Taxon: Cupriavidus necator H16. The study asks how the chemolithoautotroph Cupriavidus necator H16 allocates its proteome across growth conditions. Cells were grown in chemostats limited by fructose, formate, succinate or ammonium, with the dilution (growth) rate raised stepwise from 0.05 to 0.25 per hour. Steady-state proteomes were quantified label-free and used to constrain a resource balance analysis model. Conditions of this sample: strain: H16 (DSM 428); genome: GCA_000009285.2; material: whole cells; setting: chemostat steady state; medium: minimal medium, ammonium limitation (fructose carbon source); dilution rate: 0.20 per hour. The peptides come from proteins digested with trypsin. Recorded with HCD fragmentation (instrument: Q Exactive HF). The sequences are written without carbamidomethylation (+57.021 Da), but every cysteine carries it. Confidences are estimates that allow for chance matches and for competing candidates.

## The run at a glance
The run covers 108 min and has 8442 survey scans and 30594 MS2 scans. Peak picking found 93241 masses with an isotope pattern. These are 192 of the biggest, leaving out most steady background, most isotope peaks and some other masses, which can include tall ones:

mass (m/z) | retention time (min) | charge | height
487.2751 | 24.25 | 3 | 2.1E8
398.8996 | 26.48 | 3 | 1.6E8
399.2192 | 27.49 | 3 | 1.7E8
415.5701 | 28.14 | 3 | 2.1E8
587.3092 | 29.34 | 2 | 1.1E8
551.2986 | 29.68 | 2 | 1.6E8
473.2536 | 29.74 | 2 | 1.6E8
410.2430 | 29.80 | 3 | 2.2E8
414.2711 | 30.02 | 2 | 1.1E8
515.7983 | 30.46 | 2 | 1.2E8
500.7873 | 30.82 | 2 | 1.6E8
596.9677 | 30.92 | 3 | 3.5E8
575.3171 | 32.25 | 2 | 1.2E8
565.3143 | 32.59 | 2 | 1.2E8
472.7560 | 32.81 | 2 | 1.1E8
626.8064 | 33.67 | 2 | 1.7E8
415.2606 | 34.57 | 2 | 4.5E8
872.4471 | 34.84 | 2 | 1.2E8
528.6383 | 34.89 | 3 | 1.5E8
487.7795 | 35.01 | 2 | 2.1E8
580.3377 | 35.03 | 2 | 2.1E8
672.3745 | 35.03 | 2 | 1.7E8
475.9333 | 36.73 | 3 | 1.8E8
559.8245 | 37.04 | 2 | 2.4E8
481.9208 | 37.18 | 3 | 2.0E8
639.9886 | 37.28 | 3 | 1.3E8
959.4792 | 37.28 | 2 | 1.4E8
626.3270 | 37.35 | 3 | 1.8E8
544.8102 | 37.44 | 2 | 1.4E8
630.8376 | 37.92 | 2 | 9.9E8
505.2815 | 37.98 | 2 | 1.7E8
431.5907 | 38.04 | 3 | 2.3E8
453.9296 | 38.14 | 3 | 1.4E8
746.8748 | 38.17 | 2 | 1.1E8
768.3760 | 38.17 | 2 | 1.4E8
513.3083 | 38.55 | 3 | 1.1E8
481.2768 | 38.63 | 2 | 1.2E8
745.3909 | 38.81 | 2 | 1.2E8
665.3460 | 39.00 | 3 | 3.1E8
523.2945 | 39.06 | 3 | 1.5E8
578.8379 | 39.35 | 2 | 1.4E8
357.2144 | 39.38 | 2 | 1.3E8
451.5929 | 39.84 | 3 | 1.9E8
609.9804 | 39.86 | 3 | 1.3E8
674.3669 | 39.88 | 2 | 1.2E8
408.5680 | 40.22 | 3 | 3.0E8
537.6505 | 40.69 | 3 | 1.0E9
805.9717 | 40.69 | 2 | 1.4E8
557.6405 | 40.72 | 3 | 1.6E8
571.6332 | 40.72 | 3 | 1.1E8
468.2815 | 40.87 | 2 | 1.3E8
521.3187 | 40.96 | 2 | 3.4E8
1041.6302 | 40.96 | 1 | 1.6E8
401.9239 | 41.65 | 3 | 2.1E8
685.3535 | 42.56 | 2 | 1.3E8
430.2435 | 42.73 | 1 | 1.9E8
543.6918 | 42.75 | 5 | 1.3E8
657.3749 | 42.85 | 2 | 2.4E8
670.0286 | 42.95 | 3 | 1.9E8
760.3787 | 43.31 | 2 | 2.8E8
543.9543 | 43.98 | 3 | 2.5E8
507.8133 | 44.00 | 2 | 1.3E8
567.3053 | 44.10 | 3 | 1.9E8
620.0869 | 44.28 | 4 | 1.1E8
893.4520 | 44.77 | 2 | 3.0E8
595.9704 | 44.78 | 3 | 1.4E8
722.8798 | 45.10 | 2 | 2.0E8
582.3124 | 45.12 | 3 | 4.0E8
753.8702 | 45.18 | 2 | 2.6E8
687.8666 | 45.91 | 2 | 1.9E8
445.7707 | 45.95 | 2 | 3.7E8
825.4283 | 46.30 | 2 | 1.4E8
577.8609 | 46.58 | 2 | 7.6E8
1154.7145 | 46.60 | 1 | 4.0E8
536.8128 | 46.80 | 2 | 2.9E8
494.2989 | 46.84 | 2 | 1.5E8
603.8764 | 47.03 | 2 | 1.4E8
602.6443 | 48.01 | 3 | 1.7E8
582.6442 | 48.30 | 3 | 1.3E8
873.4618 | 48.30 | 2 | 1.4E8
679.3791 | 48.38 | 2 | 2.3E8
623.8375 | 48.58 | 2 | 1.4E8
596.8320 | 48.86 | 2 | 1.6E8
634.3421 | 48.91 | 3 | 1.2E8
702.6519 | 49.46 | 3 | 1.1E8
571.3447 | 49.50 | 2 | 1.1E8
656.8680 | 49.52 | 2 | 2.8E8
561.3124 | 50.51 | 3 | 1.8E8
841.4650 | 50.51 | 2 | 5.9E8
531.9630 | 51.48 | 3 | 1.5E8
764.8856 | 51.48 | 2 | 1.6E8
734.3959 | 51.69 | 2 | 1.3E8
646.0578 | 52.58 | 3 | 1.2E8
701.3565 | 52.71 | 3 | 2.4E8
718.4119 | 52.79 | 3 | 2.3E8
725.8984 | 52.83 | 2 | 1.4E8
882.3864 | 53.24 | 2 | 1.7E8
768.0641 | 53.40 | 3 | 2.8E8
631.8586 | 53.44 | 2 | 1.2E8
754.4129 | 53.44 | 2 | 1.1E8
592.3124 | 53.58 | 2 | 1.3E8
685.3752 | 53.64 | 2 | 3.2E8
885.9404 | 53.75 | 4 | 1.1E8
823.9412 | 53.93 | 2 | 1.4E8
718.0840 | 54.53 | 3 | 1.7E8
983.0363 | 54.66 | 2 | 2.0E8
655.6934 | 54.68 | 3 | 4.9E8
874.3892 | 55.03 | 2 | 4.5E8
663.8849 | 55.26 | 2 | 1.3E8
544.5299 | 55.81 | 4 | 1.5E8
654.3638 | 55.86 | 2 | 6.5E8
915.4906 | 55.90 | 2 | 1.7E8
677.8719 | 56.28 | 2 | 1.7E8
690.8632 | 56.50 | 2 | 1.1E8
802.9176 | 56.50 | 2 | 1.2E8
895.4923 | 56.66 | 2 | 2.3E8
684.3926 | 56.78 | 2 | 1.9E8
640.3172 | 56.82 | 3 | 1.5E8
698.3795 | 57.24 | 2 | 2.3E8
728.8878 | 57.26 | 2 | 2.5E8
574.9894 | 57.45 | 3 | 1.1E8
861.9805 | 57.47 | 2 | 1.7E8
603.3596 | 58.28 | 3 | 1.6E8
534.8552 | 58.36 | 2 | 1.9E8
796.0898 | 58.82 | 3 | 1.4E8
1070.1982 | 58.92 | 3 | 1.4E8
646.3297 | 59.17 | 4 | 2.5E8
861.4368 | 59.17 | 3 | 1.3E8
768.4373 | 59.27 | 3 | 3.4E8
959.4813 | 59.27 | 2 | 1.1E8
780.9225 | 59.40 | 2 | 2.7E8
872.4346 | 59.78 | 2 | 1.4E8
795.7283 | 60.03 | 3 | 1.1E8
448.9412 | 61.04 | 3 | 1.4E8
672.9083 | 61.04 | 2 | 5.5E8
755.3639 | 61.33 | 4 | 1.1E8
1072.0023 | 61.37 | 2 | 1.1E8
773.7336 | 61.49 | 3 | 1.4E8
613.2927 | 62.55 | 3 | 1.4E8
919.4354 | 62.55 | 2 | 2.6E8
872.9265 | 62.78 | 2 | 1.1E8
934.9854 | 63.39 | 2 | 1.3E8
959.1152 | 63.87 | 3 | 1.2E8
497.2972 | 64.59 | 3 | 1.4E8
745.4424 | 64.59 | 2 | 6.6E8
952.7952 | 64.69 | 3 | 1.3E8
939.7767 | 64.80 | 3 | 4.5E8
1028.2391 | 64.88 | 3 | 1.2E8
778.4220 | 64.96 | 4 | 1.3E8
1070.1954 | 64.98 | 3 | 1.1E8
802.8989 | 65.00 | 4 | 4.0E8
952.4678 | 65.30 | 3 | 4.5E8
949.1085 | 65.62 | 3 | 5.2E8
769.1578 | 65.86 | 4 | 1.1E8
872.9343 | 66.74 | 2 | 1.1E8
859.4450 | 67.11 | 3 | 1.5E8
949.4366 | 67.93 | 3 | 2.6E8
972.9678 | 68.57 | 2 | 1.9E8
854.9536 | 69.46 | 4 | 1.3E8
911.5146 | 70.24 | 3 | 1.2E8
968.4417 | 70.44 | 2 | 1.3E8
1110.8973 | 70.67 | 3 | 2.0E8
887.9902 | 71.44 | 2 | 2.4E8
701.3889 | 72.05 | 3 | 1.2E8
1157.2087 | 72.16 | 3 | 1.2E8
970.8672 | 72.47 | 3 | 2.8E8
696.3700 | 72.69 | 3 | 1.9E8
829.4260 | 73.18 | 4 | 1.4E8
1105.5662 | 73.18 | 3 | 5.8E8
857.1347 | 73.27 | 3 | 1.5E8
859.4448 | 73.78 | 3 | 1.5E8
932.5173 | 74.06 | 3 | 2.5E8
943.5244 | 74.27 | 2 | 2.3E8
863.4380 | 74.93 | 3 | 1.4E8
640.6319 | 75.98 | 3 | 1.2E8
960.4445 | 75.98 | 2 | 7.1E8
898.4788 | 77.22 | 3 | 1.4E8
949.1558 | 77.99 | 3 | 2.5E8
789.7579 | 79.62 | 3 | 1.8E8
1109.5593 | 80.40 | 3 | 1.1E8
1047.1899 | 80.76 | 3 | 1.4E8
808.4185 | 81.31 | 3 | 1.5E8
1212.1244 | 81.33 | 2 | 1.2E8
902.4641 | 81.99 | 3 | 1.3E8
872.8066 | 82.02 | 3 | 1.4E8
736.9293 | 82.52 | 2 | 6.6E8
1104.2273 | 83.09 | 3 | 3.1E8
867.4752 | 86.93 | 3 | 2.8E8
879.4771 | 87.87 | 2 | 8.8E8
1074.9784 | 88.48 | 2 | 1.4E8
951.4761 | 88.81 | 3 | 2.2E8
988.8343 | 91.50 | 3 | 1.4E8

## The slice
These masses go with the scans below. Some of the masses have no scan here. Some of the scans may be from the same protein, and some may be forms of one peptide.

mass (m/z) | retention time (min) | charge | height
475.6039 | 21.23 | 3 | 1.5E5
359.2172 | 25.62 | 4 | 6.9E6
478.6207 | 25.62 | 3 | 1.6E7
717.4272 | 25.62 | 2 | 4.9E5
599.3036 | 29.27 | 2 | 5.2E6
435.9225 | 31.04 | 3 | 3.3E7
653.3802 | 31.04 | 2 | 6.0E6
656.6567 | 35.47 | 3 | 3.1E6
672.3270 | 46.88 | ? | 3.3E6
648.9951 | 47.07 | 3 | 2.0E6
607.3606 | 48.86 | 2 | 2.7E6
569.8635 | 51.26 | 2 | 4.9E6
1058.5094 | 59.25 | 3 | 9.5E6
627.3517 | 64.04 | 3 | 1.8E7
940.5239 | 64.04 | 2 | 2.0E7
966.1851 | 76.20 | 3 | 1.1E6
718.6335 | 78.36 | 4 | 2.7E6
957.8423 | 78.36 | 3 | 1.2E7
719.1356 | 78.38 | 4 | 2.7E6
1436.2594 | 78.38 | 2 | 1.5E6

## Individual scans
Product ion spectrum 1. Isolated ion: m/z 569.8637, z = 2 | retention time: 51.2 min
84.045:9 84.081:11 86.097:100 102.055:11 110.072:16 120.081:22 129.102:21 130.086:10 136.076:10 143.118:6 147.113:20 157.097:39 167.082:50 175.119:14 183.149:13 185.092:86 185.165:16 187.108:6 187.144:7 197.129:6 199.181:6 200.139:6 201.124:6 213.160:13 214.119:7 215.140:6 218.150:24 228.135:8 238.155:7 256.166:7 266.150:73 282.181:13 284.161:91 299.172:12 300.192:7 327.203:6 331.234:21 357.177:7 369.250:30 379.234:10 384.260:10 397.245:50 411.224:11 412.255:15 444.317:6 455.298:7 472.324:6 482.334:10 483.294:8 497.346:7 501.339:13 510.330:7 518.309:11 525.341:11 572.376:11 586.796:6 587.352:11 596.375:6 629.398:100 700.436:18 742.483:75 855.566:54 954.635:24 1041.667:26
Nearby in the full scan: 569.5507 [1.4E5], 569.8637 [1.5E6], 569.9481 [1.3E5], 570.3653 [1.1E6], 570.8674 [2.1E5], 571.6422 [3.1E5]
Fragment annotation: y1 +K = 147.113 | y2 +A = 218.150 | y3 +L = 331.234 | y4 +L = 444.317 | y5 +G = 501.339 | y6 +A = 572.376 | y7 +G = 629.398 | y8 +L = 742.483 | y9 +L = 855.566 | y10 +V = 954.635 | y11 +S = 1041.667 | b2 +PS = 185.092 | b3 +V = 284.161 | b4 +L = 397.245 | b5 +L = 510.330 | y1-H2O = 129.102 | y1-NH3 = 130.086 | y2-H2O = 200.139 | y2-NH3 = 201.124 | b2-H2O = 167.082 | b3-H2O = 266.150 | b4-H2O = 379.234 | a2 = 157.097 | a3 = 256.166 | a4 = 369.250 | a5 = 482.334 | int VL-CO = 185.165 | int SV = 187.108 | int VL = 213.160 | int SVL-H2O = 282.181 | int LGAG = 299.172 | int SVL = 300.192 | immonium K-NH3 = 84.081 | immonium L/I = 86.097
Leading candidate: PSVLLGAGLLAK
Posterior probability: 99%
Protein: Aconitate hydratase (acnA, Q0K8F1)

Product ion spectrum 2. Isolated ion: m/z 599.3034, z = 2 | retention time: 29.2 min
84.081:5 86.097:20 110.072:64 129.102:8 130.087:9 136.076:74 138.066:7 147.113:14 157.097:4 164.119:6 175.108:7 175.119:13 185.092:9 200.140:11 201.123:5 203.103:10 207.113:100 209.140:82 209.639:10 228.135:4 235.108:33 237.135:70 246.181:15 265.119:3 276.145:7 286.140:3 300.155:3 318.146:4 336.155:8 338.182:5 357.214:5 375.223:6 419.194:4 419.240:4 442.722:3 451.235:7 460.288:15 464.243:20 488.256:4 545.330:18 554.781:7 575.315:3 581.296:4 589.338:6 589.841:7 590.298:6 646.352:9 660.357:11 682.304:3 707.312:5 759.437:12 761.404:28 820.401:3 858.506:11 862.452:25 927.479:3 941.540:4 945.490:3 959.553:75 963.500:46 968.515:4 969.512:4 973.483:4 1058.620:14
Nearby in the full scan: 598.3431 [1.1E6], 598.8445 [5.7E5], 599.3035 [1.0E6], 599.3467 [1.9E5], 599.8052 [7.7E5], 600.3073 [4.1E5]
Fragment annotation: y1 +K = 147.113 | y2 +V = 246.181 | y3 +E = 375.223 | y5 +GL = 545.330 | y6 +D = 660.357 | y7 +T = 761.404 | y8 +T = 862.452 | y9 +T = 963.500 | b2 +AY = 235.108 | b3 +T = 336.155 | y1-H2O = 129.102 | y1-NH3 = 130.087 | y3-H2O = 357.214 | y9-H2O = 945.490 | y10-H2O 2+ = 554.781 | b3-H2O = 318.146 | b4-H2O = 419.194 | a2 = 207.113 | precursor-H2O 2+ = 590.298 | int TT-CO = 175.108 | int TT-H2O = 185.092 | int TT = 203.103 | int YT = 265.119 | int DGL = 286.140 | int GLE = 300.155 | immonium K-NH3 = 84.081 | immonium L/I = 86.097 | immonium Y = 136.076
Leading candidate: AYTTTDGLEVK
Posterior probability: 99%
Protein: Aconitate hydratase (acnA, Q0K8F1)
Probable second peptide in the scan: HVTVLADTAIR, 2+, precursor 598.34. Ions: y1 = 175.119 | b2 = 237.135 | b3 = 338.182 | y4 = 460.288 | y5 = 575.315 | y6 = 646.352 | y7 = 759.437 | y8 = 858.506 | y9 = 959.553 | y10 = 1058.620

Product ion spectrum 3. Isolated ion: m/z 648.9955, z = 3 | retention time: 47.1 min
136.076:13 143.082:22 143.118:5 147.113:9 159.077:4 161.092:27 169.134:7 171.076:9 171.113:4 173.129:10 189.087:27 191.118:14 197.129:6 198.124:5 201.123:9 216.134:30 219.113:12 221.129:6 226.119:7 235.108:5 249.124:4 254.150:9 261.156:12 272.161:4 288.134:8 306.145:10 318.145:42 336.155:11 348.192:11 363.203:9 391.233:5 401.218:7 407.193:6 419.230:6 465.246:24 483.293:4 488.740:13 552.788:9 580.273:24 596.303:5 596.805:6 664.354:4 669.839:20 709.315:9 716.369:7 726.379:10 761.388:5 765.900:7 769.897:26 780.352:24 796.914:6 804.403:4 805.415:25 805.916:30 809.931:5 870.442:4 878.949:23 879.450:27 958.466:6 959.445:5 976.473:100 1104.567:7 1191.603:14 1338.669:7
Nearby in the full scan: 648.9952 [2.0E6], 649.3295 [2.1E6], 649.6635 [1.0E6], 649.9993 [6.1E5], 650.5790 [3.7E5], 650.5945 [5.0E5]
Fragment annotation: y1 +K = 147.113 | y2 +N = 261.156 | y4 +GF = 465.246 | y5 +N[Deamidated] = 580.273 | y6 +E = 709.315 | y7 +A = 780.352 | y9 +PV = 976.473 | y9 2+ = 488.740 | y10 +K = 1104.567 | y10 2+ = 552.788 | y11 +S = 1191.603 | y11 2+ = 596.303 | y12 +F = 1338.669 | y12 2+ = 669.839 | y13 2+ +L = 726.379 | y14 2+ +S = 769.897 | y15 2+ +A = 805.415 | y16 2+ +F = 878.949 | b2 +ST = 189.087 | b3 +F = 336.155 | b4 +A = 407.193 | y9-H2O = 958.466 | y9-NH3 = 959.445 | y14-NH3 2+ = 761.388 | y16-NH3 2+ = 870.442 | b2-H2O = 171.076 | b3-H2O = 318.145 | a2 = 161.092 | int VA-CO = 143.118 | int AS = 159.077 | int PV-CO = 169.134 | int VA = 171.113 | int SL-CO = 173.129 | int FA-CO = 191.118 | int PV = 197.129 | int SK-H2O = 198.124 | int SL = 201.123 | int SK = 216.134 | int FA = 219.113 | int TF-CO = 221.129 | int FS = 235.108 | int TF = 249.124 | int ASL-H2O = 254.150 | int ASL = 272.161 | int FAS-H2O = 288.134 | int FAS = 306.145 | int SLF = 348.192 | int FSK = 363.203 | int FASL = 419.230 | y11 2+ isotope = 596.805 | y15 2+ isotope = 805.916 | y16 2+ isotope = 879.450
Leading candidate: STFASLFSKPVAEN[Deamidated]GFNK
Posterior probability: 99%
Protein: Aconitate hydratase (acnA, Q0K8F1)

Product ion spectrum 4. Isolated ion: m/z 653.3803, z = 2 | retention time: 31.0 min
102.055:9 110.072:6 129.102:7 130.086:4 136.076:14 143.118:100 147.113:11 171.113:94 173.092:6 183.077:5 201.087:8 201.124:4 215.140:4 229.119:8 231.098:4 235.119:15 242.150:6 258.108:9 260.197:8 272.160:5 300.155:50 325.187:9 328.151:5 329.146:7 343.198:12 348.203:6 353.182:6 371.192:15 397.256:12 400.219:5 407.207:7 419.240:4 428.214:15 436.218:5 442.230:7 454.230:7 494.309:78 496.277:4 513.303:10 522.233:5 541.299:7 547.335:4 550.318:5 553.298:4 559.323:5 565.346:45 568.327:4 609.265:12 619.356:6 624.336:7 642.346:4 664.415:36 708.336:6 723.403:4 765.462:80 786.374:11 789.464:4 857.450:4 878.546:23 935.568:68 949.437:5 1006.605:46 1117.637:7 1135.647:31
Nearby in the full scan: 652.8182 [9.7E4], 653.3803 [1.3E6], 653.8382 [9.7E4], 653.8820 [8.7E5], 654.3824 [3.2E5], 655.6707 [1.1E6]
Fragment annotation: y1 +K = 147.113 | y2 +I = 260.197 | y3 +H = 397.256 | y4 +P = 494.309 | y5 +A = 565.346 | y6 +V = 664.415 | y7 +T = 765.462 | y8 +L = 878.546 | y9 +G = 935.568 | y10 +A = 1006.605 | y11 +E = 1135.647 | y11 2+ = 568.327 | b2 +AV = 171.113 | b3 +E = 300.155 | b4 +A = 371.192 | b5 +G = 428.214 | b6 +L = 541.299 | b7 +T = 642.346 | y1-H2O = 129.102 | y1-NH3 = 130.086 | y11-H2O = 1117.637 | y11-H2O 2+ = 559.323 | b4-H2O = 353.182 | b7-H2O = 624.336 | b8-H2O = 723.403 | a2 = 143.118 | a3 = 272.160 | a4 = 343.198 | a5 = 400.219 | a6 = 513.303 | int EA-CO = 173.092 | int EA-H2O = 183.077 | int EA = 201.087 | int TV = 201.124 | int LT = 215.140 | int VE = 229.119 | int PH = 235.119 | int AGL = 242.150 | int EAG = 258.108 | int PHI = 348.203 | int APHI = 419.240 | immonium E = 102.055 | immonium H = 110.072
Leading candidate: AVEAGLTVAPHIK
Posterior probability: 99%
Protein: Aconitate hydratase (acnA, Q0K8F1)

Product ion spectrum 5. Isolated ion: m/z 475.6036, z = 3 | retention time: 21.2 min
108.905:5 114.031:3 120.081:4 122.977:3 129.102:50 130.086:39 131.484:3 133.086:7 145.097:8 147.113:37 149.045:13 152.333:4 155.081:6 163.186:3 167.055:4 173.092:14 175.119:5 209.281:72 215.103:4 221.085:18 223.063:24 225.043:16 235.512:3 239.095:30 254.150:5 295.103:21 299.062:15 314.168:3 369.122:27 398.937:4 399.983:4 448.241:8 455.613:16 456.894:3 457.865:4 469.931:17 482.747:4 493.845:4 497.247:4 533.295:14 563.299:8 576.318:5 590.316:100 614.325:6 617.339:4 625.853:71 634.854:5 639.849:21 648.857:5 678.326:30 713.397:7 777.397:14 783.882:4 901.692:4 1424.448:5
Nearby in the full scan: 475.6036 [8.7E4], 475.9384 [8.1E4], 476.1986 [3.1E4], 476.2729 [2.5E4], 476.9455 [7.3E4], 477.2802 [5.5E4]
Fragment annotation: y1 +K = 147.113 | y11 2+ = 634.854 | b4 = 497.247 | b7 2+ +RIE = 448.241 | b9 2+ +IG = 533.295 | b10 2+ +N = 590.316 | b11 2+ +V = 639.849 | y1-H2O = 129.102 | y1-NH3 = 130.086 | precursor-NH3 3+ = 469.931
Leading candidate: RPQDRIEIGNVK
Posterior probability: 90%
Protein: Aconitate hydratase (acnA, Q0K8F1)

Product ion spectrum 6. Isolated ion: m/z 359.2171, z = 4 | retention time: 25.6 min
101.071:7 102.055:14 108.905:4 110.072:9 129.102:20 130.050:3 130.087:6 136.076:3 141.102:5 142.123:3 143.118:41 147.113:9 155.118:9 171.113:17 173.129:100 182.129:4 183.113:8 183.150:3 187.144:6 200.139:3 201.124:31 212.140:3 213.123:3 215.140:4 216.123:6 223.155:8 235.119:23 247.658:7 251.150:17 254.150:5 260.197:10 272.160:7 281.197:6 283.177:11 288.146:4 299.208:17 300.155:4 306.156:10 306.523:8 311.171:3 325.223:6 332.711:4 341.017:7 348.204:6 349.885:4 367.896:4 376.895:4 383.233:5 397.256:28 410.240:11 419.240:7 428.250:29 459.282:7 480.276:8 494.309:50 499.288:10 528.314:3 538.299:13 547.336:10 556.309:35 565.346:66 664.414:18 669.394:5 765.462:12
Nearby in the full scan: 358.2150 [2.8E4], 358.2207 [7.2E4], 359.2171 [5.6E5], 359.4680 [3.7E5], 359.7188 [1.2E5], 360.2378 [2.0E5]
Relative to scan 4, the neutral mass is about 128.09 Da heavier. The peaks in common include that scan's y1, y2, y3, y4, y5, y6 and y7. Shifted by that mass: that scan's b2 to 299.208 (b3 here), b3 to 428.250 (b4 here), b4 to 499.288 (b5 here), b5 to 556.309 (b6 here), b6 to 669.394 (b7 here).
Fragment annotation: y1 +K = 147.113 | y2 +I = 260.197 | y3 +H = 397.256 | y4 +P = 494.309 | y4 2+ = 247.658 | y5 +A = 565.346 | y5 2+ = 283.177 | y6 +V = 664.414 | y6 2+ = 332.711 | y7 +T = 765.462 | y7 2+ = 383.233 | b2 +KA = 200.139 | b3 +V = 299.208 | b4 +E = 428.250 | b5 +A = 499.288 | b6 +G = 556.309 | b7 +L = 669.394 | y1-H2O = 129.102 | y1-NH3 = 130.087 | y9-H2O 2+ = 459.282 | b2-H2O = 182.129 | b2-NH3 = 183.113 | b3-H2O = 281.197 | b3-H2O 2+ = 141.102 | b4-H2O = 410.240 | b6-H2O = 538.299 | a6 = 528.314 | int AV-CO = 143.118 | int AV = 171.113 | int TV-CO = 173.129 | int LT-CO = 187.144 | int TV = 201.124 | int LT = 215.140 | int HI-CO = 223.155 | int PH = 235.119 | int HI = 251.150 | int GLT-H2O = 254.150 | int GLT = 272.160 | int AVE = 300.155 | int APH = 306.156 | int PHI = 348.204 | int APHI = 419.240 | immonium E = 102.055 | immonium H = 110.072
Leading candidate: KAVEAGLTVAPHIK
Posterior probability: 99%
Protein: Aconitate hydratase (acnA, Q0K8F1)

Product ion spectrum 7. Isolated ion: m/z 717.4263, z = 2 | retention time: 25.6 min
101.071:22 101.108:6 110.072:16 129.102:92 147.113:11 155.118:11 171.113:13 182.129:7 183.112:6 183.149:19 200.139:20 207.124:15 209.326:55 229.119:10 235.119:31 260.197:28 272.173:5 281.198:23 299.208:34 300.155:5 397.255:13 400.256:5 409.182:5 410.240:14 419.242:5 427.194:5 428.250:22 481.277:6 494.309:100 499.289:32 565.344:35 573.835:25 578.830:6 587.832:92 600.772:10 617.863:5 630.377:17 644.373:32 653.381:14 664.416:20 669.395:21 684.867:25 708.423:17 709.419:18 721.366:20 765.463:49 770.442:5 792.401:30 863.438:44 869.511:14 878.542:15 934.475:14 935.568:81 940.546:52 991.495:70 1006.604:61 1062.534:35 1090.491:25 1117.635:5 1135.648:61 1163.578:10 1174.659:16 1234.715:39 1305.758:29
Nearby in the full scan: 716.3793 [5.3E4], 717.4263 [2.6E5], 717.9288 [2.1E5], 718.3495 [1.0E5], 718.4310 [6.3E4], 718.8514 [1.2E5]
Same neutral mass as scan 6, in a different charge state and at about the same time. The peaks in common include scan 6's b7, y1, y2, y3, y4, y5, y6 and y7.
Fragment annotation: y1 +K = 147.113 | y2 +I = 260.197 | y3 +H = 397.255 | y4 +P = 494.309 | y5 +A = 565.344 | y6 +V = 664.416 | y7 +T = 765.463 | y8 +L = 878.542 | y9 +G = 935.568 | y10 +A = 1006.604 | y11 +E = 1135.648 | y12 +V = 1234.715 | y12 2+ = 617.863 | y13 +A = 1305.758 | y13 2+ = 653.381 | b2 +KA = 200.139 | b3 +V = 299.208 | b4 +E = 428.250 | b5 +A = 499.289 | b7 +GL = 669.395 | b8 +T = 770.442 | b9 +V = 869.511 | b10 +A = 940.546 | b12 +PH = 1174.659 | b12 2+ = 587.832 | b13 2+ +I = 644.373 | y1-H2O = 129.102 | y11-H2O = 1117.635 | b2-H2O = 182.129 | b2-NH3 = 183.112 | b3-H2O = 281.198 | b4-H2O = 410.240 | b5-H2O = 481.277 | b12-H2O 2+ = 578.830 | a1 = 101.108 | a4 = 400.256 | precursor-H2O 2+ = 708.423 | int AV = 171.113 | int PH-CO = 207.124 | int VE = 229.119 | int PH = 235.119 | int AVE = 300.155 | int APHI = 419.242 | immonium H = 110.072
Leading candidate: KAVEAGLTVAPHIK
Posterior probability: 99%
Protein: Aconitate hydratase (acnA, Q0K8F1)

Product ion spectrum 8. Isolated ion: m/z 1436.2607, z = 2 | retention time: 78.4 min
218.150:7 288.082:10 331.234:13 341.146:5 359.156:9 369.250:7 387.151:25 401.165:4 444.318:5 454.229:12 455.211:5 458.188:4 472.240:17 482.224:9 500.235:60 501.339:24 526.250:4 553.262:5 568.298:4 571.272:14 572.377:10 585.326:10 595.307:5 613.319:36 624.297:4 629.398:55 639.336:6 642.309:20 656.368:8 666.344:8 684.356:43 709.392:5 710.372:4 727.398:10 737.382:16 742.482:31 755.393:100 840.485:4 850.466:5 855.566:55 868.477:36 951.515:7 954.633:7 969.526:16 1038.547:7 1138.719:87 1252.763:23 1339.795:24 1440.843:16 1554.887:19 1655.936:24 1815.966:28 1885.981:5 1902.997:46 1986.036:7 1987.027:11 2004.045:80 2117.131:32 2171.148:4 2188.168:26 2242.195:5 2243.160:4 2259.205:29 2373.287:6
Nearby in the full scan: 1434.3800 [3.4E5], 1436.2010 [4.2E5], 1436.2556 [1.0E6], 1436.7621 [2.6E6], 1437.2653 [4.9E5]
Compared with scan 1, the neutral mass is about 1732.79 Da heavier. Recurring here: that scan's y3, y4, y5, y6, y7, y8, y9 and y10.
Fragment annotation: y2 +AK = 218.150 | y3 +L = 331.234 | y4 +L = 444.318 | y5 +G = 501.339 | y6 +A = 572.377 | y7 +G = 629.398 | y8 +L = 742.482 | y9 +L = 855.566 | y10 +V = 954.633 | y12 +PS = 1138.719 | y13 +N = 1252.763 | y14 +S = 1339.795 | y15 +T = 1440.843 | y16 +N = 1554.887 | y17 +T = 1655.936 | y18 +C = 1815.966 | y19 +S = 1902.997 | y20 +T = 2004.045 | y21 +I = 2117.131 | y22 +A = 2188.168 | y23 +A = 2259.205 | b3 +N[Deamidated]GD = 288.082 | b4 +V = 387.151 | b5 +L = 500.235 | b6 +I = 613.319 | b7 +A = 684.356 | b8 +A = 755.393 | b9 +I = 868.477 | b10 +T = 969.526 | y19-NH3 = 1885.981 | y20-H2O = 1986.036 | y20-NH3 = 1987.027 | y22-NH3 = 2171.148 | b5-H2O = 482.224 | b6-H2O = 595.307 | b7-H2O = 666.344 | b8-H2O = 737.382 | b9-H2O = 850.466 | b10-H2O = 951.515 | b11-H2O = 1038.547 | a4 = 359.156 | a5 = 472.240 | a6 = 585.326 | a8 = 727.398 | a9 = 840.485 | int LIAA = 369.250
Leading candidate: N[Deamidated]GDVLIAAITSCTNTSNPSVLLGAGLLAK
Posterior probability: 99%
Protein: Aconitate hydratase (acnA, Q0K8F1)

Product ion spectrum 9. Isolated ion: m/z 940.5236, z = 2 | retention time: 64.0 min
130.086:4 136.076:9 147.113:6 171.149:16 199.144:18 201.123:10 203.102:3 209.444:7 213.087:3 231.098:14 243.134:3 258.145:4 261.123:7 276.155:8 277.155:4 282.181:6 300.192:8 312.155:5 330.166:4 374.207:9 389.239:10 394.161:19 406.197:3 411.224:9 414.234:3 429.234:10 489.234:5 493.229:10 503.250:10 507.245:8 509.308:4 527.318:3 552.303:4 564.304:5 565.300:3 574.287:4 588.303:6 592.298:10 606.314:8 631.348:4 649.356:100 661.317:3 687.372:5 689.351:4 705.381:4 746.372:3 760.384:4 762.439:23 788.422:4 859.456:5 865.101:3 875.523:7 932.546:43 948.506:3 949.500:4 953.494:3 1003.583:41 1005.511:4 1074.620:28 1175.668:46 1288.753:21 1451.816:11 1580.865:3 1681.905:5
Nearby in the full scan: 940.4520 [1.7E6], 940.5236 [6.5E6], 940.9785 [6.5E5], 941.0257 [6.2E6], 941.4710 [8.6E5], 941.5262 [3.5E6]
Fragment annotation: y1 +K = 147.113 | y2 +E = 276.155 | y3 +L = 389.239 | y4 +Y = 552.303 | y5 +P = 649.356 | y6 +L = 762.439 | y7 +L = 875.523 | y8 +G = 932.546 | y9 +A = 1003.583 | y10 +A = 1074.620 | y11 +T = 1175.668 | y12 +L = 1288.753 | y13 +Y = 1451.816 | y14 +E = 1580.865 | y15 +T = 1681.905 | b2 +VV = 199.144 | b3 +T = 300.192 | b4 +E = 429.234 | b5 +Y = 592.298 | b6 +L = 705.381 | b9 +TAA = 948.506 | y1-NH3 = 130.086 | y2-H2O = 258.145 | y5-H2O = 631.348 | b3-H2O = 282.181 | b4-H2O = 411.224 | b5-H2O = 574.287 | b6-H2O = 687.372 | b7-H2O = 788.422 | b8-H2O = 859.456 | a2 = 171.149 | a5 = 564.304 | int VT = 201.123 | int TE-CO = 203.102 | int TE-H2O = 213.087 | int TE = 231.098 | int LE = 243.134 | int PY = 261.123 | int YL = 277.155 | int VTE-H2O = 312.155 | int VTE = 330.166 | int LPY = 374.207 | int TEY = 394.161 | int EYL = 406.197 | int VTEY = 493.229 | int PYLE = 503.250 | int TEYL = 507.245 | immonium Y = 136.076
Leading candidate: VVTEYLTAAGLLPYLEK
Posterior probability: 99%
Protein: Aconitate hydratase (acnA, Q0K8F1)

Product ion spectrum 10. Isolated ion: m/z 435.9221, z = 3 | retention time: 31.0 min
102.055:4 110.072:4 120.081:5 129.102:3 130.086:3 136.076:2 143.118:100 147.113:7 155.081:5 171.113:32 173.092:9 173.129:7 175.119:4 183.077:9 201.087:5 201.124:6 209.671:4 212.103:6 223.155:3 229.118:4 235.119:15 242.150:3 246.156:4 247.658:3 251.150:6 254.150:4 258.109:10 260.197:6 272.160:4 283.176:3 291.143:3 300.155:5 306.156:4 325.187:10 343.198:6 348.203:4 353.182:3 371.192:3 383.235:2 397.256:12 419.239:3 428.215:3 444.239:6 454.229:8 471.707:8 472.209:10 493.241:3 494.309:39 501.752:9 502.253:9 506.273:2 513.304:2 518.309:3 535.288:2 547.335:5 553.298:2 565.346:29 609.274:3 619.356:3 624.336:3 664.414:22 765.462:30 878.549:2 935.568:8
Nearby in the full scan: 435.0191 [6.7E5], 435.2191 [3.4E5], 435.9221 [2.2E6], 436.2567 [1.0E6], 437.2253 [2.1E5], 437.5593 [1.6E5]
Same neutral mass as scan 4, at another charge and at about the same time. Shared peaks include that scan's y2, y3, y4, y5, y6, y7, y8 and y9.
Fragment annotation: y1 +K = 147.113 | y2 +I = 260.197 | y3 +H = 397.256 | y4 +P = 494.309 | y4 2+ = 247.658 | y5 +A = 565.346 | y5 2+ = 283.176 | y6 +V = 664.414 | y7 +T = 765.462 | y7 2+ = 383.235 | y8 +L = 878.549 | y9 +G = 935.568 | b2 +AV = 171.113 | b3 +E = 300.155 | b4 +A = 371.192 | b5 +G = 428.215 | y1-H2O = 129.102 | y1-NH3 = 130.086 | b4-H2O = 353.182 | b7-H2O = 624.336 | a2 = 143.118 | a3 = 272.160 | a4 = 343.198 | int EA-CO = 173.092 | int TV-CO = 173.129 | int EA-H2O = 183.077 | int EA = 201.087 | int TV = 201.124 | int HI-CO = 223.155 | int VE = 229.118 | int PH = 235.119 | int AGL = 242.150 | int HI = 251.150 | int EAG = 258.109 | int APH = 306.156 | int PHI = 348.203 | int APHI = 419.239 | immonium E = 102.055 | immonium H = 110.072
Leading candidate: AVEAGLTVAPHIK
Posterior probability: 99%
Protein: Aconitate hydratase (acnA, Q0K8F1)

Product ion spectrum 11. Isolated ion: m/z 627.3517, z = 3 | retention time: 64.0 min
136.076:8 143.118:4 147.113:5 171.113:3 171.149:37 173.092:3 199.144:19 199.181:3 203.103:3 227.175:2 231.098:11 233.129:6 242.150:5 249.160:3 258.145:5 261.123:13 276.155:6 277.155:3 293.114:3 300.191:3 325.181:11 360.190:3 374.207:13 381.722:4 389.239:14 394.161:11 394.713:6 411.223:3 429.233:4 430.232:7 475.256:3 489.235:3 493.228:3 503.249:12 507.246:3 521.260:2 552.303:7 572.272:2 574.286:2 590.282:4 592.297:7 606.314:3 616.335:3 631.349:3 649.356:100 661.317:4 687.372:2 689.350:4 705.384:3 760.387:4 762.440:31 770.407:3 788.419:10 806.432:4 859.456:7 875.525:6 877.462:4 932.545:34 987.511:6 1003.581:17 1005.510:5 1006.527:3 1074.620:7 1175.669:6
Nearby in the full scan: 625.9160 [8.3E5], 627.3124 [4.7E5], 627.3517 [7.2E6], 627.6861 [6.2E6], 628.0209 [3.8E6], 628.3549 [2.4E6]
The same neutral mass as scan 9, in a different charge state and at about the same time. The peaks in common include scan 9's y4, y5, y6, y7, y8, y9, y10 and y11.
Fragment annotation: y1 +K = 147.113 | y2 +E = 276.155 | y3 +L = 389.239 | y4 +Y = 552.303 | y5 +P = 649.356 | y5 2+ = 325.181 | y6 +L = 762.440 | y6 2+ = 381.722 | y7 +L = 875.525 | y8 +G = 932.545 | y9 +A = 1003.581 | y10 +A = 1074.620 | y11 +T = 1175.669 | b2 +VV = 199.144 | b3 +T = 300.191 | b4 +E = 429.233 | b5 +Y = 592.297 | b6 +L = 705.384 | b7 +T = 806.432 | b8 +A = 877.462 | y2-H2O = 258.145 | y5-H2O = 631.349 | b4-H2O = 411.223 | b5-H2O = 574.286 | b6-H2O = 687.372 | b7-H2O = 788.419 | b8-H2O = 859.456 | b10-H2O = 987.511 | a2 = 171.149 | int GL-CO = 143.118 | int GL = 171.113 | int TA = 173.092 | int LL-CO = 199.181 | int TE-CO = 203.103 | int LL = 227.175 | int TE = 231.098 | int PY-CO = 233.129 | int AGL = 242.150 | int YL-CO = 249.160 | int PY = 261.123 | int YL = 277.155 | int EY = 293.114 | int LPY = 374.207 | int TEY = 394.161 | int VTEY = 493.228 | int PYLE = 503.249 | int TEYL = 507.246 | immonium Y = 136.076
Leading candidate: VVTEYLTAAGLLPYLEK
Posterior probability: 99%
Protein: Aconitate hydratase (acnA, Q0K8F1)

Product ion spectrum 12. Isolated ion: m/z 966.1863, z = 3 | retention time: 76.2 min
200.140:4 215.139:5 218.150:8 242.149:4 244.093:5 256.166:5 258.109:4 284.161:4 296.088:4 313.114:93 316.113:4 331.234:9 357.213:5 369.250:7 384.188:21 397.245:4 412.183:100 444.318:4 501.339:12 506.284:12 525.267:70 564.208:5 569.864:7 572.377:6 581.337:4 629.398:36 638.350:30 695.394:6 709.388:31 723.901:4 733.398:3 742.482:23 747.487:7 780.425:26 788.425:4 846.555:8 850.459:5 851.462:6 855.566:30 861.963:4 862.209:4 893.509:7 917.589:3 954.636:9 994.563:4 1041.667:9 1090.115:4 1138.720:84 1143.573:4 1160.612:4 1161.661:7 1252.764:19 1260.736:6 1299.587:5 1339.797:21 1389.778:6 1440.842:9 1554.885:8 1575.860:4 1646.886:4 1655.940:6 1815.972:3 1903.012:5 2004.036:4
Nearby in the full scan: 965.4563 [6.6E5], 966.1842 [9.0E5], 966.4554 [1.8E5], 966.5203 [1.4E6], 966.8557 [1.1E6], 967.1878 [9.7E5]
Compared with scan 8, the neutral mass is about 25.03 Da heavier. The peaks in common include that scan's y13, y14, y15, y16, y17, y18, y19 and y20. Moved by the same mass: scan 8's b3 to 313.114, b4 to 412.183, b5 to 525.267, b6 to 638.350, b7 to 709.388.
Fragment annotation: y2 +AK = 218.150 | y3 +L = 331.234 | y4 +L = 444.318 | y5 +G = 501.339 | y6 +A = 572.377 | y7 +G = 629.398 | y8 +L = 742.482 | y9 +L = 855.566 | y10 +V = 954.636 | y11 +S = 1041.667 | y12 +P = 1138.720 | y12 2+ = 569.864 | y13 +N = 1252.764 | y14 +S = 1339.797 | y15 +T = 1440.842 | y16 +N = 1554.885 | y17 +T = 1655.940 | y18 +C = 1815.972 | y19 +S = 1903.012 | y20 +T = 2004.036 | b3 +[Delta:H(2)C(2)]-NGD = 313.114 | b4 +V = 412.183 | b5 +L = 525.267 | b6 +I = 638.350 | b7 +A = 709.388 | b8 +A = 780.425 | b9 +I = 893.509 | b10 +T = 994.563 | y2-H2O = 200.140 | b3-NH3 = 296.088 | a4 = 384.188 | int IT = 215.139 | int LGA = 242.149 | int IAA = 256.166 | int PSV = 284.161 | int AAIT = 357.213 | int LIAA = 369.250 | int PSVL = 397.245
Leading candidate: [Delta:H(2)C(2)]-NGDVLIAAITSCTNTSNPSVLLGAGLLAK
Posterior probability: 90%
Protein: Aconitate hydratase (acnA, Q0K8F1)

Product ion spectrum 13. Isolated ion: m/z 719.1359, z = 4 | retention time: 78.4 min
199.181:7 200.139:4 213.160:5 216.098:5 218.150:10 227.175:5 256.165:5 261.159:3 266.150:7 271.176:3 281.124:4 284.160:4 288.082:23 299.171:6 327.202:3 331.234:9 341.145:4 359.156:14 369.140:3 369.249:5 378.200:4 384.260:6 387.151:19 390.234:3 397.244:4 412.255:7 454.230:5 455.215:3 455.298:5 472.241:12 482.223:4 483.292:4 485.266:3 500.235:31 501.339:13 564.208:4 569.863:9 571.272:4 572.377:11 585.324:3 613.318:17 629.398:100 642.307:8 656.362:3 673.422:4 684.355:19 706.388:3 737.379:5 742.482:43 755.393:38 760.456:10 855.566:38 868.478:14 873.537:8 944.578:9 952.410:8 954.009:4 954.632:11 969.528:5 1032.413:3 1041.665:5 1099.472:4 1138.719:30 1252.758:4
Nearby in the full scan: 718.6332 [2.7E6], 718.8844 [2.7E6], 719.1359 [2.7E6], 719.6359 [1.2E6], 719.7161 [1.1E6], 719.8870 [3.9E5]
Fragment annotation: y2 +AK = 218.150 | y3 +L = 331.234 | y5 +GL = 501.339 | y6 +A = 572.377 | y7 +G = 629.398 | y8 +L = 742.482 | y9 +L = 855.566 | y10 +V = 954.632 | y11 +S = 1041.665 | y12 +P = 1138.719 | y12 2+ = 569.863 | y13 +N = 1252.758 | b3 +N[Deamidated]GD = 288.082 | b4 +V = 387.151 | b5 +L = 500.235 | b6 +I = 613.318 | b7 +A = 684.355 | b8 +A = 755.393 | b9 +I = 868.478 | b10 +T = 969.528 | y2-H2O = 200.139 | b4-H2O = 369.140 | b5-H2O = 482.223 | b8-H2O = 737.379 | a4 = 359.156 | a5 = 472.241 | a6 = 585.324 | a7 = 656.362 | int LI-CO = 199.181 | int VL = 213.160 | int TN = 216.098 | int LI = 227.175 | int IAA = 256.165 | int PSV-H2O = 266.150 | int PSV = 284.160 | int LGAG = 299.171 | int LIAA = 369.249 | int PSVL = 397.244
Leading candidate: N[Deamidated]GDVLIAAITSCTNTSNPSVLLGAGLLAK via the M+2 peak
Posterior probability: 90%
Protein: Aconitate hydratase (acnA, Q0K8F1)

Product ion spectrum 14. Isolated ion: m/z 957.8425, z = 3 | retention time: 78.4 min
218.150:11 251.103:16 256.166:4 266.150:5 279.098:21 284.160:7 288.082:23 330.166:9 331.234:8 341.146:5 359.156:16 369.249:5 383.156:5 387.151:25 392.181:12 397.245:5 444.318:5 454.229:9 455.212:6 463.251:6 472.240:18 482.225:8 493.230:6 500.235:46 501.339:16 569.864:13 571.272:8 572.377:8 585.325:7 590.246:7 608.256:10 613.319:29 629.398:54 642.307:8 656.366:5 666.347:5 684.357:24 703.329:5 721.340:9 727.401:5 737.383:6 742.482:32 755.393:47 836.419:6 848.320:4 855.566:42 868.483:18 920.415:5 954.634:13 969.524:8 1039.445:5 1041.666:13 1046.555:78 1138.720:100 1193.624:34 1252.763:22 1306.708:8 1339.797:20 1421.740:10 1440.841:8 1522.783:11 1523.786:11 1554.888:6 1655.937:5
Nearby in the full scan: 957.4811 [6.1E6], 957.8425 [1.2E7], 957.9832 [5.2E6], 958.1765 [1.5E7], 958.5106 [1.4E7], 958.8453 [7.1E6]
The same neutral mass as scan 8, at another charge and at about the same time. Shared peaks include scan 8's y9, y10, y12, y13, y14, y15, y16 and y17.
Fragment annotation: y2 +AK = 218.150 | y3 +L = 331.234 | y4 +L = 444.318 | y5 +G = 501.339 | y6 +A = 572.377 | y7 +G = 629.398 | y8 +L = 742.482 | y9 +L = 855.566 | y10 +V = 954.634 | y11 +S = 1041.666 | y12 +P = 1138.720 | y12 2+ = 569.864 | y13 +N = 1252.763 | y14 +S = 1339.797 | y15 +T = 1440.841 | y16 +N = 1554.888 | y17 +T = 1655.937 | b3 +N[Deamidated]GD = 288.082 | b4 +V = 387.151 | b5 +L = 500.235 | b6 +I = 613.319 | b7 +A = 684.357 | b8 +A = 755.393 | b9 +I = 868.483 | b10 +T = 969.524 | b5-H2O = 482.225 | b7-H2O = 666.347 | b8-H2O = 737.383 | a4 = 359.156 | a5 = 472.240 | a6 = 585.325 | a7 = 656.366 | a8 = 727.401 | int IAA = 256.166 | int PSV-H2O = 266.150 | int PSV = 284.160 | int LIAA = 369.249 | int PSVL = 397.245
Leading candidate: N[Deamidated]GDVLIAAITSCTNTSNPSVLLGAGLLAK
Posterior probability: 98%
Protein: Aconitate hydratase (acnA, Q0K8F1)

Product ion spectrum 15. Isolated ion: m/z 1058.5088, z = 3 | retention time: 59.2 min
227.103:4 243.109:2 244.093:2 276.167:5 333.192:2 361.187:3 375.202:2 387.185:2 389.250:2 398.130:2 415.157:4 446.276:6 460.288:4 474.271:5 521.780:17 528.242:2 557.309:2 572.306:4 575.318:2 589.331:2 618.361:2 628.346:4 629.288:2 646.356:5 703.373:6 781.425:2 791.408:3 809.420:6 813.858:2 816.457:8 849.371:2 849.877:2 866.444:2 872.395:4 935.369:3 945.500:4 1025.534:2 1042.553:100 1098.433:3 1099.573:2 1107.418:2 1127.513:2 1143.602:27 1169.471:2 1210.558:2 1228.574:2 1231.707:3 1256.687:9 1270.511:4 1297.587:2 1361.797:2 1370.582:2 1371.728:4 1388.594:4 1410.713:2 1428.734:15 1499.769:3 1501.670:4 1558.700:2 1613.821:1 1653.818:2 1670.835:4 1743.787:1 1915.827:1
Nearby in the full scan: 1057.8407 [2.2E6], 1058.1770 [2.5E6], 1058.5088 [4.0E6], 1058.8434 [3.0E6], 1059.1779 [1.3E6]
Fragment annotation: y2 +TR = 276.167 | y3 +I = 389.250 | y4 +A = 460.288 | y5 +E = 589.331 | y6 +N = 703.373 | y7 +L = 816.457 | y8 +E = 945.500 | y9 +P = 1042.553 | y9 2+ = 521.780 | y10 +T = 1143.602 | y10 2+ = 572.306 | y11 +L = 1256.687 | y13 +GD = 1428.734 | y14 +A = 1499.769 | y15 +N = 1613.821 | y16 +G = 1670.835 | b4 = 375.202 | b5 +V = 474.271 | b6 +T = 575.318 | b7 +A = 646.356 | b8 +Y = 809.420 | b9 +G = 866.444 | b11 +CT = 1127.513 | b12 +T = 1228.574 | b13 +C = 1388.594 | b14 +I = 1501.670 | b15 +G = 1558.700 | b17 +NA = 1743.787 | b19 +GD = 1915.827 | y9-NH3 = 1025.534 | y13-H2O = 1410.713 | y16-NH3 = 1653.818 | b6-H2O = 557.309 | b7-H2O = 628.346 | b8-H2O = 791.408 | b12-H2O = 1210.558 | b13-H2O = 1370.582 | a5 = 446.276 | a7 = 618.361 | a8 = 781.425 | int PE = 227.103 | int GNA = 243.109 | int NE = 244.093 | int GFGV = 361.187 | int GDLT = 387.185
Leading candidate: LGFGVTAYGCTTCIGNAGDLTPELNEAITR via the M+2 peak
Posterior probability: 99%
Protein: Aconitate hydratase (acnA, Q0K8F1)

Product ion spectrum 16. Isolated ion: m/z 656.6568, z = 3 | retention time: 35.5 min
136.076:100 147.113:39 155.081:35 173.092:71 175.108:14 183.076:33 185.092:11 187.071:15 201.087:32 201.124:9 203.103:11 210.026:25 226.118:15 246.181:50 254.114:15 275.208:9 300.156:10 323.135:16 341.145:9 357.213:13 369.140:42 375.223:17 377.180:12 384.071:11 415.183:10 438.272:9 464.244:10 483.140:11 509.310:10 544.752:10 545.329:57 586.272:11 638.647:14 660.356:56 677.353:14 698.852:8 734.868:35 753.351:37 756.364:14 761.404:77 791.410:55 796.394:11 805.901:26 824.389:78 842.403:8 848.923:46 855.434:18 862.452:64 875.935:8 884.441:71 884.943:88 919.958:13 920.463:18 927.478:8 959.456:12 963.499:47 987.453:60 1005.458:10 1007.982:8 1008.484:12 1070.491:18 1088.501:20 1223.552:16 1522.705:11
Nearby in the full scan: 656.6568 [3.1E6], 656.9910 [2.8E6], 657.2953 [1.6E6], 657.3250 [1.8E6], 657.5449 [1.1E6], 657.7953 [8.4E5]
Relative to scan 2, the neutral mass is about 770.36 Da heavier. The peaks in common include scan 2's y1, y2, y3, y5, y6, y7, y8 and y9. Moved by the same mass: scan 2's b2 to 1005.458 (b9 here).
Fragment annotation: y1 +K = 147.113 | y2 +V = 246.181 | y3 +E = 375.223 | y5 +GL = 545.329 | y6 +D = 660.356 | y7 +T = 761.404 | y8 +T = 862.452 | y9 +T = 963.499 | y12 2+ +RAY = 677.353 | y13 2+ +D = 734.868 | y14 2+ +L = 791.410 | y15 2+ +D = 848.923 | y16 2+ +A = 884.441 | y17 2+ +A = 919.958 | b2 +EA = 201.087 | b8 = 842.403 | b9 +Y = 1005.458 | y3-H2O = 357.213 | y16-NH3 2+ = 875.935 | b2-H2O = 183.076 | b3-H2O = 254.114 | b4-H2O = 369.140 | b7-H2O = 753.351 | b7-H2O 2+ = 377.180 | b8-H2O = 824.389 | b9-H2O = 987.453 | b10-H2O = 1088.501 | b10-H2O 2+ = 544.752 | a2 = 173.092 | int TT-CO = 175.108 | int TT-H2O = 185.092 | int AD = 187.071 | int TT = 203.103 | int ADL = 300.156 | int ADLD = 415.183 | immonium Y = 136.076 | y16 2+ isotope = 884.943 | y17 2+ isotope = 920.463
Leading candidate: EAADLDRAYTTTDGLEVK
Posterior probability: 99%
Protein: Aconitate hydratase (acnA, Q0K8F1)

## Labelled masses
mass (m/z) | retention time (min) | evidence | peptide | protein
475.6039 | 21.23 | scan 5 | RPQDRIEIGNVK | acnA
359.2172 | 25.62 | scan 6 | KAVEAGLTVAPHIK | acnA
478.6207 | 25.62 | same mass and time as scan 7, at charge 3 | KAVEAGLTVAPHIK | acnA
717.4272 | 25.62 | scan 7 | KAVEAGLTVAPHIK | acnA
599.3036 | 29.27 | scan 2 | AYTTTDGLEVK | acnA
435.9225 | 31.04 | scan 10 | AVEAGLTVAPHIK | acnA
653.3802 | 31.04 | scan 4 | AVEAGLTVAPHIK | acnA
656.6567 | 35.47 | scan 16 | EAADLDRAYTTTDGLEVK | acnA
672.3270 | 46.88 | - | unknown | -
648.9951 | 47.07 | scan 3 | STFASLFSKPVAEN[Deamidated]GFNK | acnA
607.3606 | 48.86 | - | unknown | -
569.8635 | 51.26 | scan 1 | PSVLLGAGLLAK | acnA
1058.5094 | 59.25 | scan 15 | LGFGVTAYGCTTCIGNAGDLTPELNEAITR via the M+2 peak | acnA
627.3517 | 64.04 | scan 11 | VVTEYLTAAGLLPYLEK | acnA
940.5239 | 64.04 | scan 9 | VVTEYLTAAGLLPYLEK | acnA
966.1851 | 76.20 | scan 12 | [Delta:H(2)C(2)]-NGDVLIAAITSCTNTSNPSVLLGAGLLAK | acnA
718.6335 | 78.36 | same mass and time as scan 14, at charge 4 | N[Deamidated]GDVLIAAITSCTNTSNPSVLLGAGLLAK | acnA
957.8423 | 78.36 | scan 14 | N[Deamidated]GDVLIAAITSCTNTSNPSVLLGAGLLAK | acnA
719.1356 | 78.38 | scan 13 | N[Deamidated]GDVLIAAITSCTNTSNPSVLLGAGLLAK via the M+2 peak | acnA
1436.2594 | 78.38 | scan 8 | N[Deamidated]GDVLIAAITSCTNTSNPSVLLGAGLLAK | acnA

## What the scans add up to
- Scans 1, 2, 3, 4, 5, 6, 7, 8, 9, 10, 11, 12, 13, 14, 15 and 16: 10 peptides of Aconitate hydratase (acnA, Q0K8F1). These scans cover residues 377-467 and 476-522 of its 901 residues.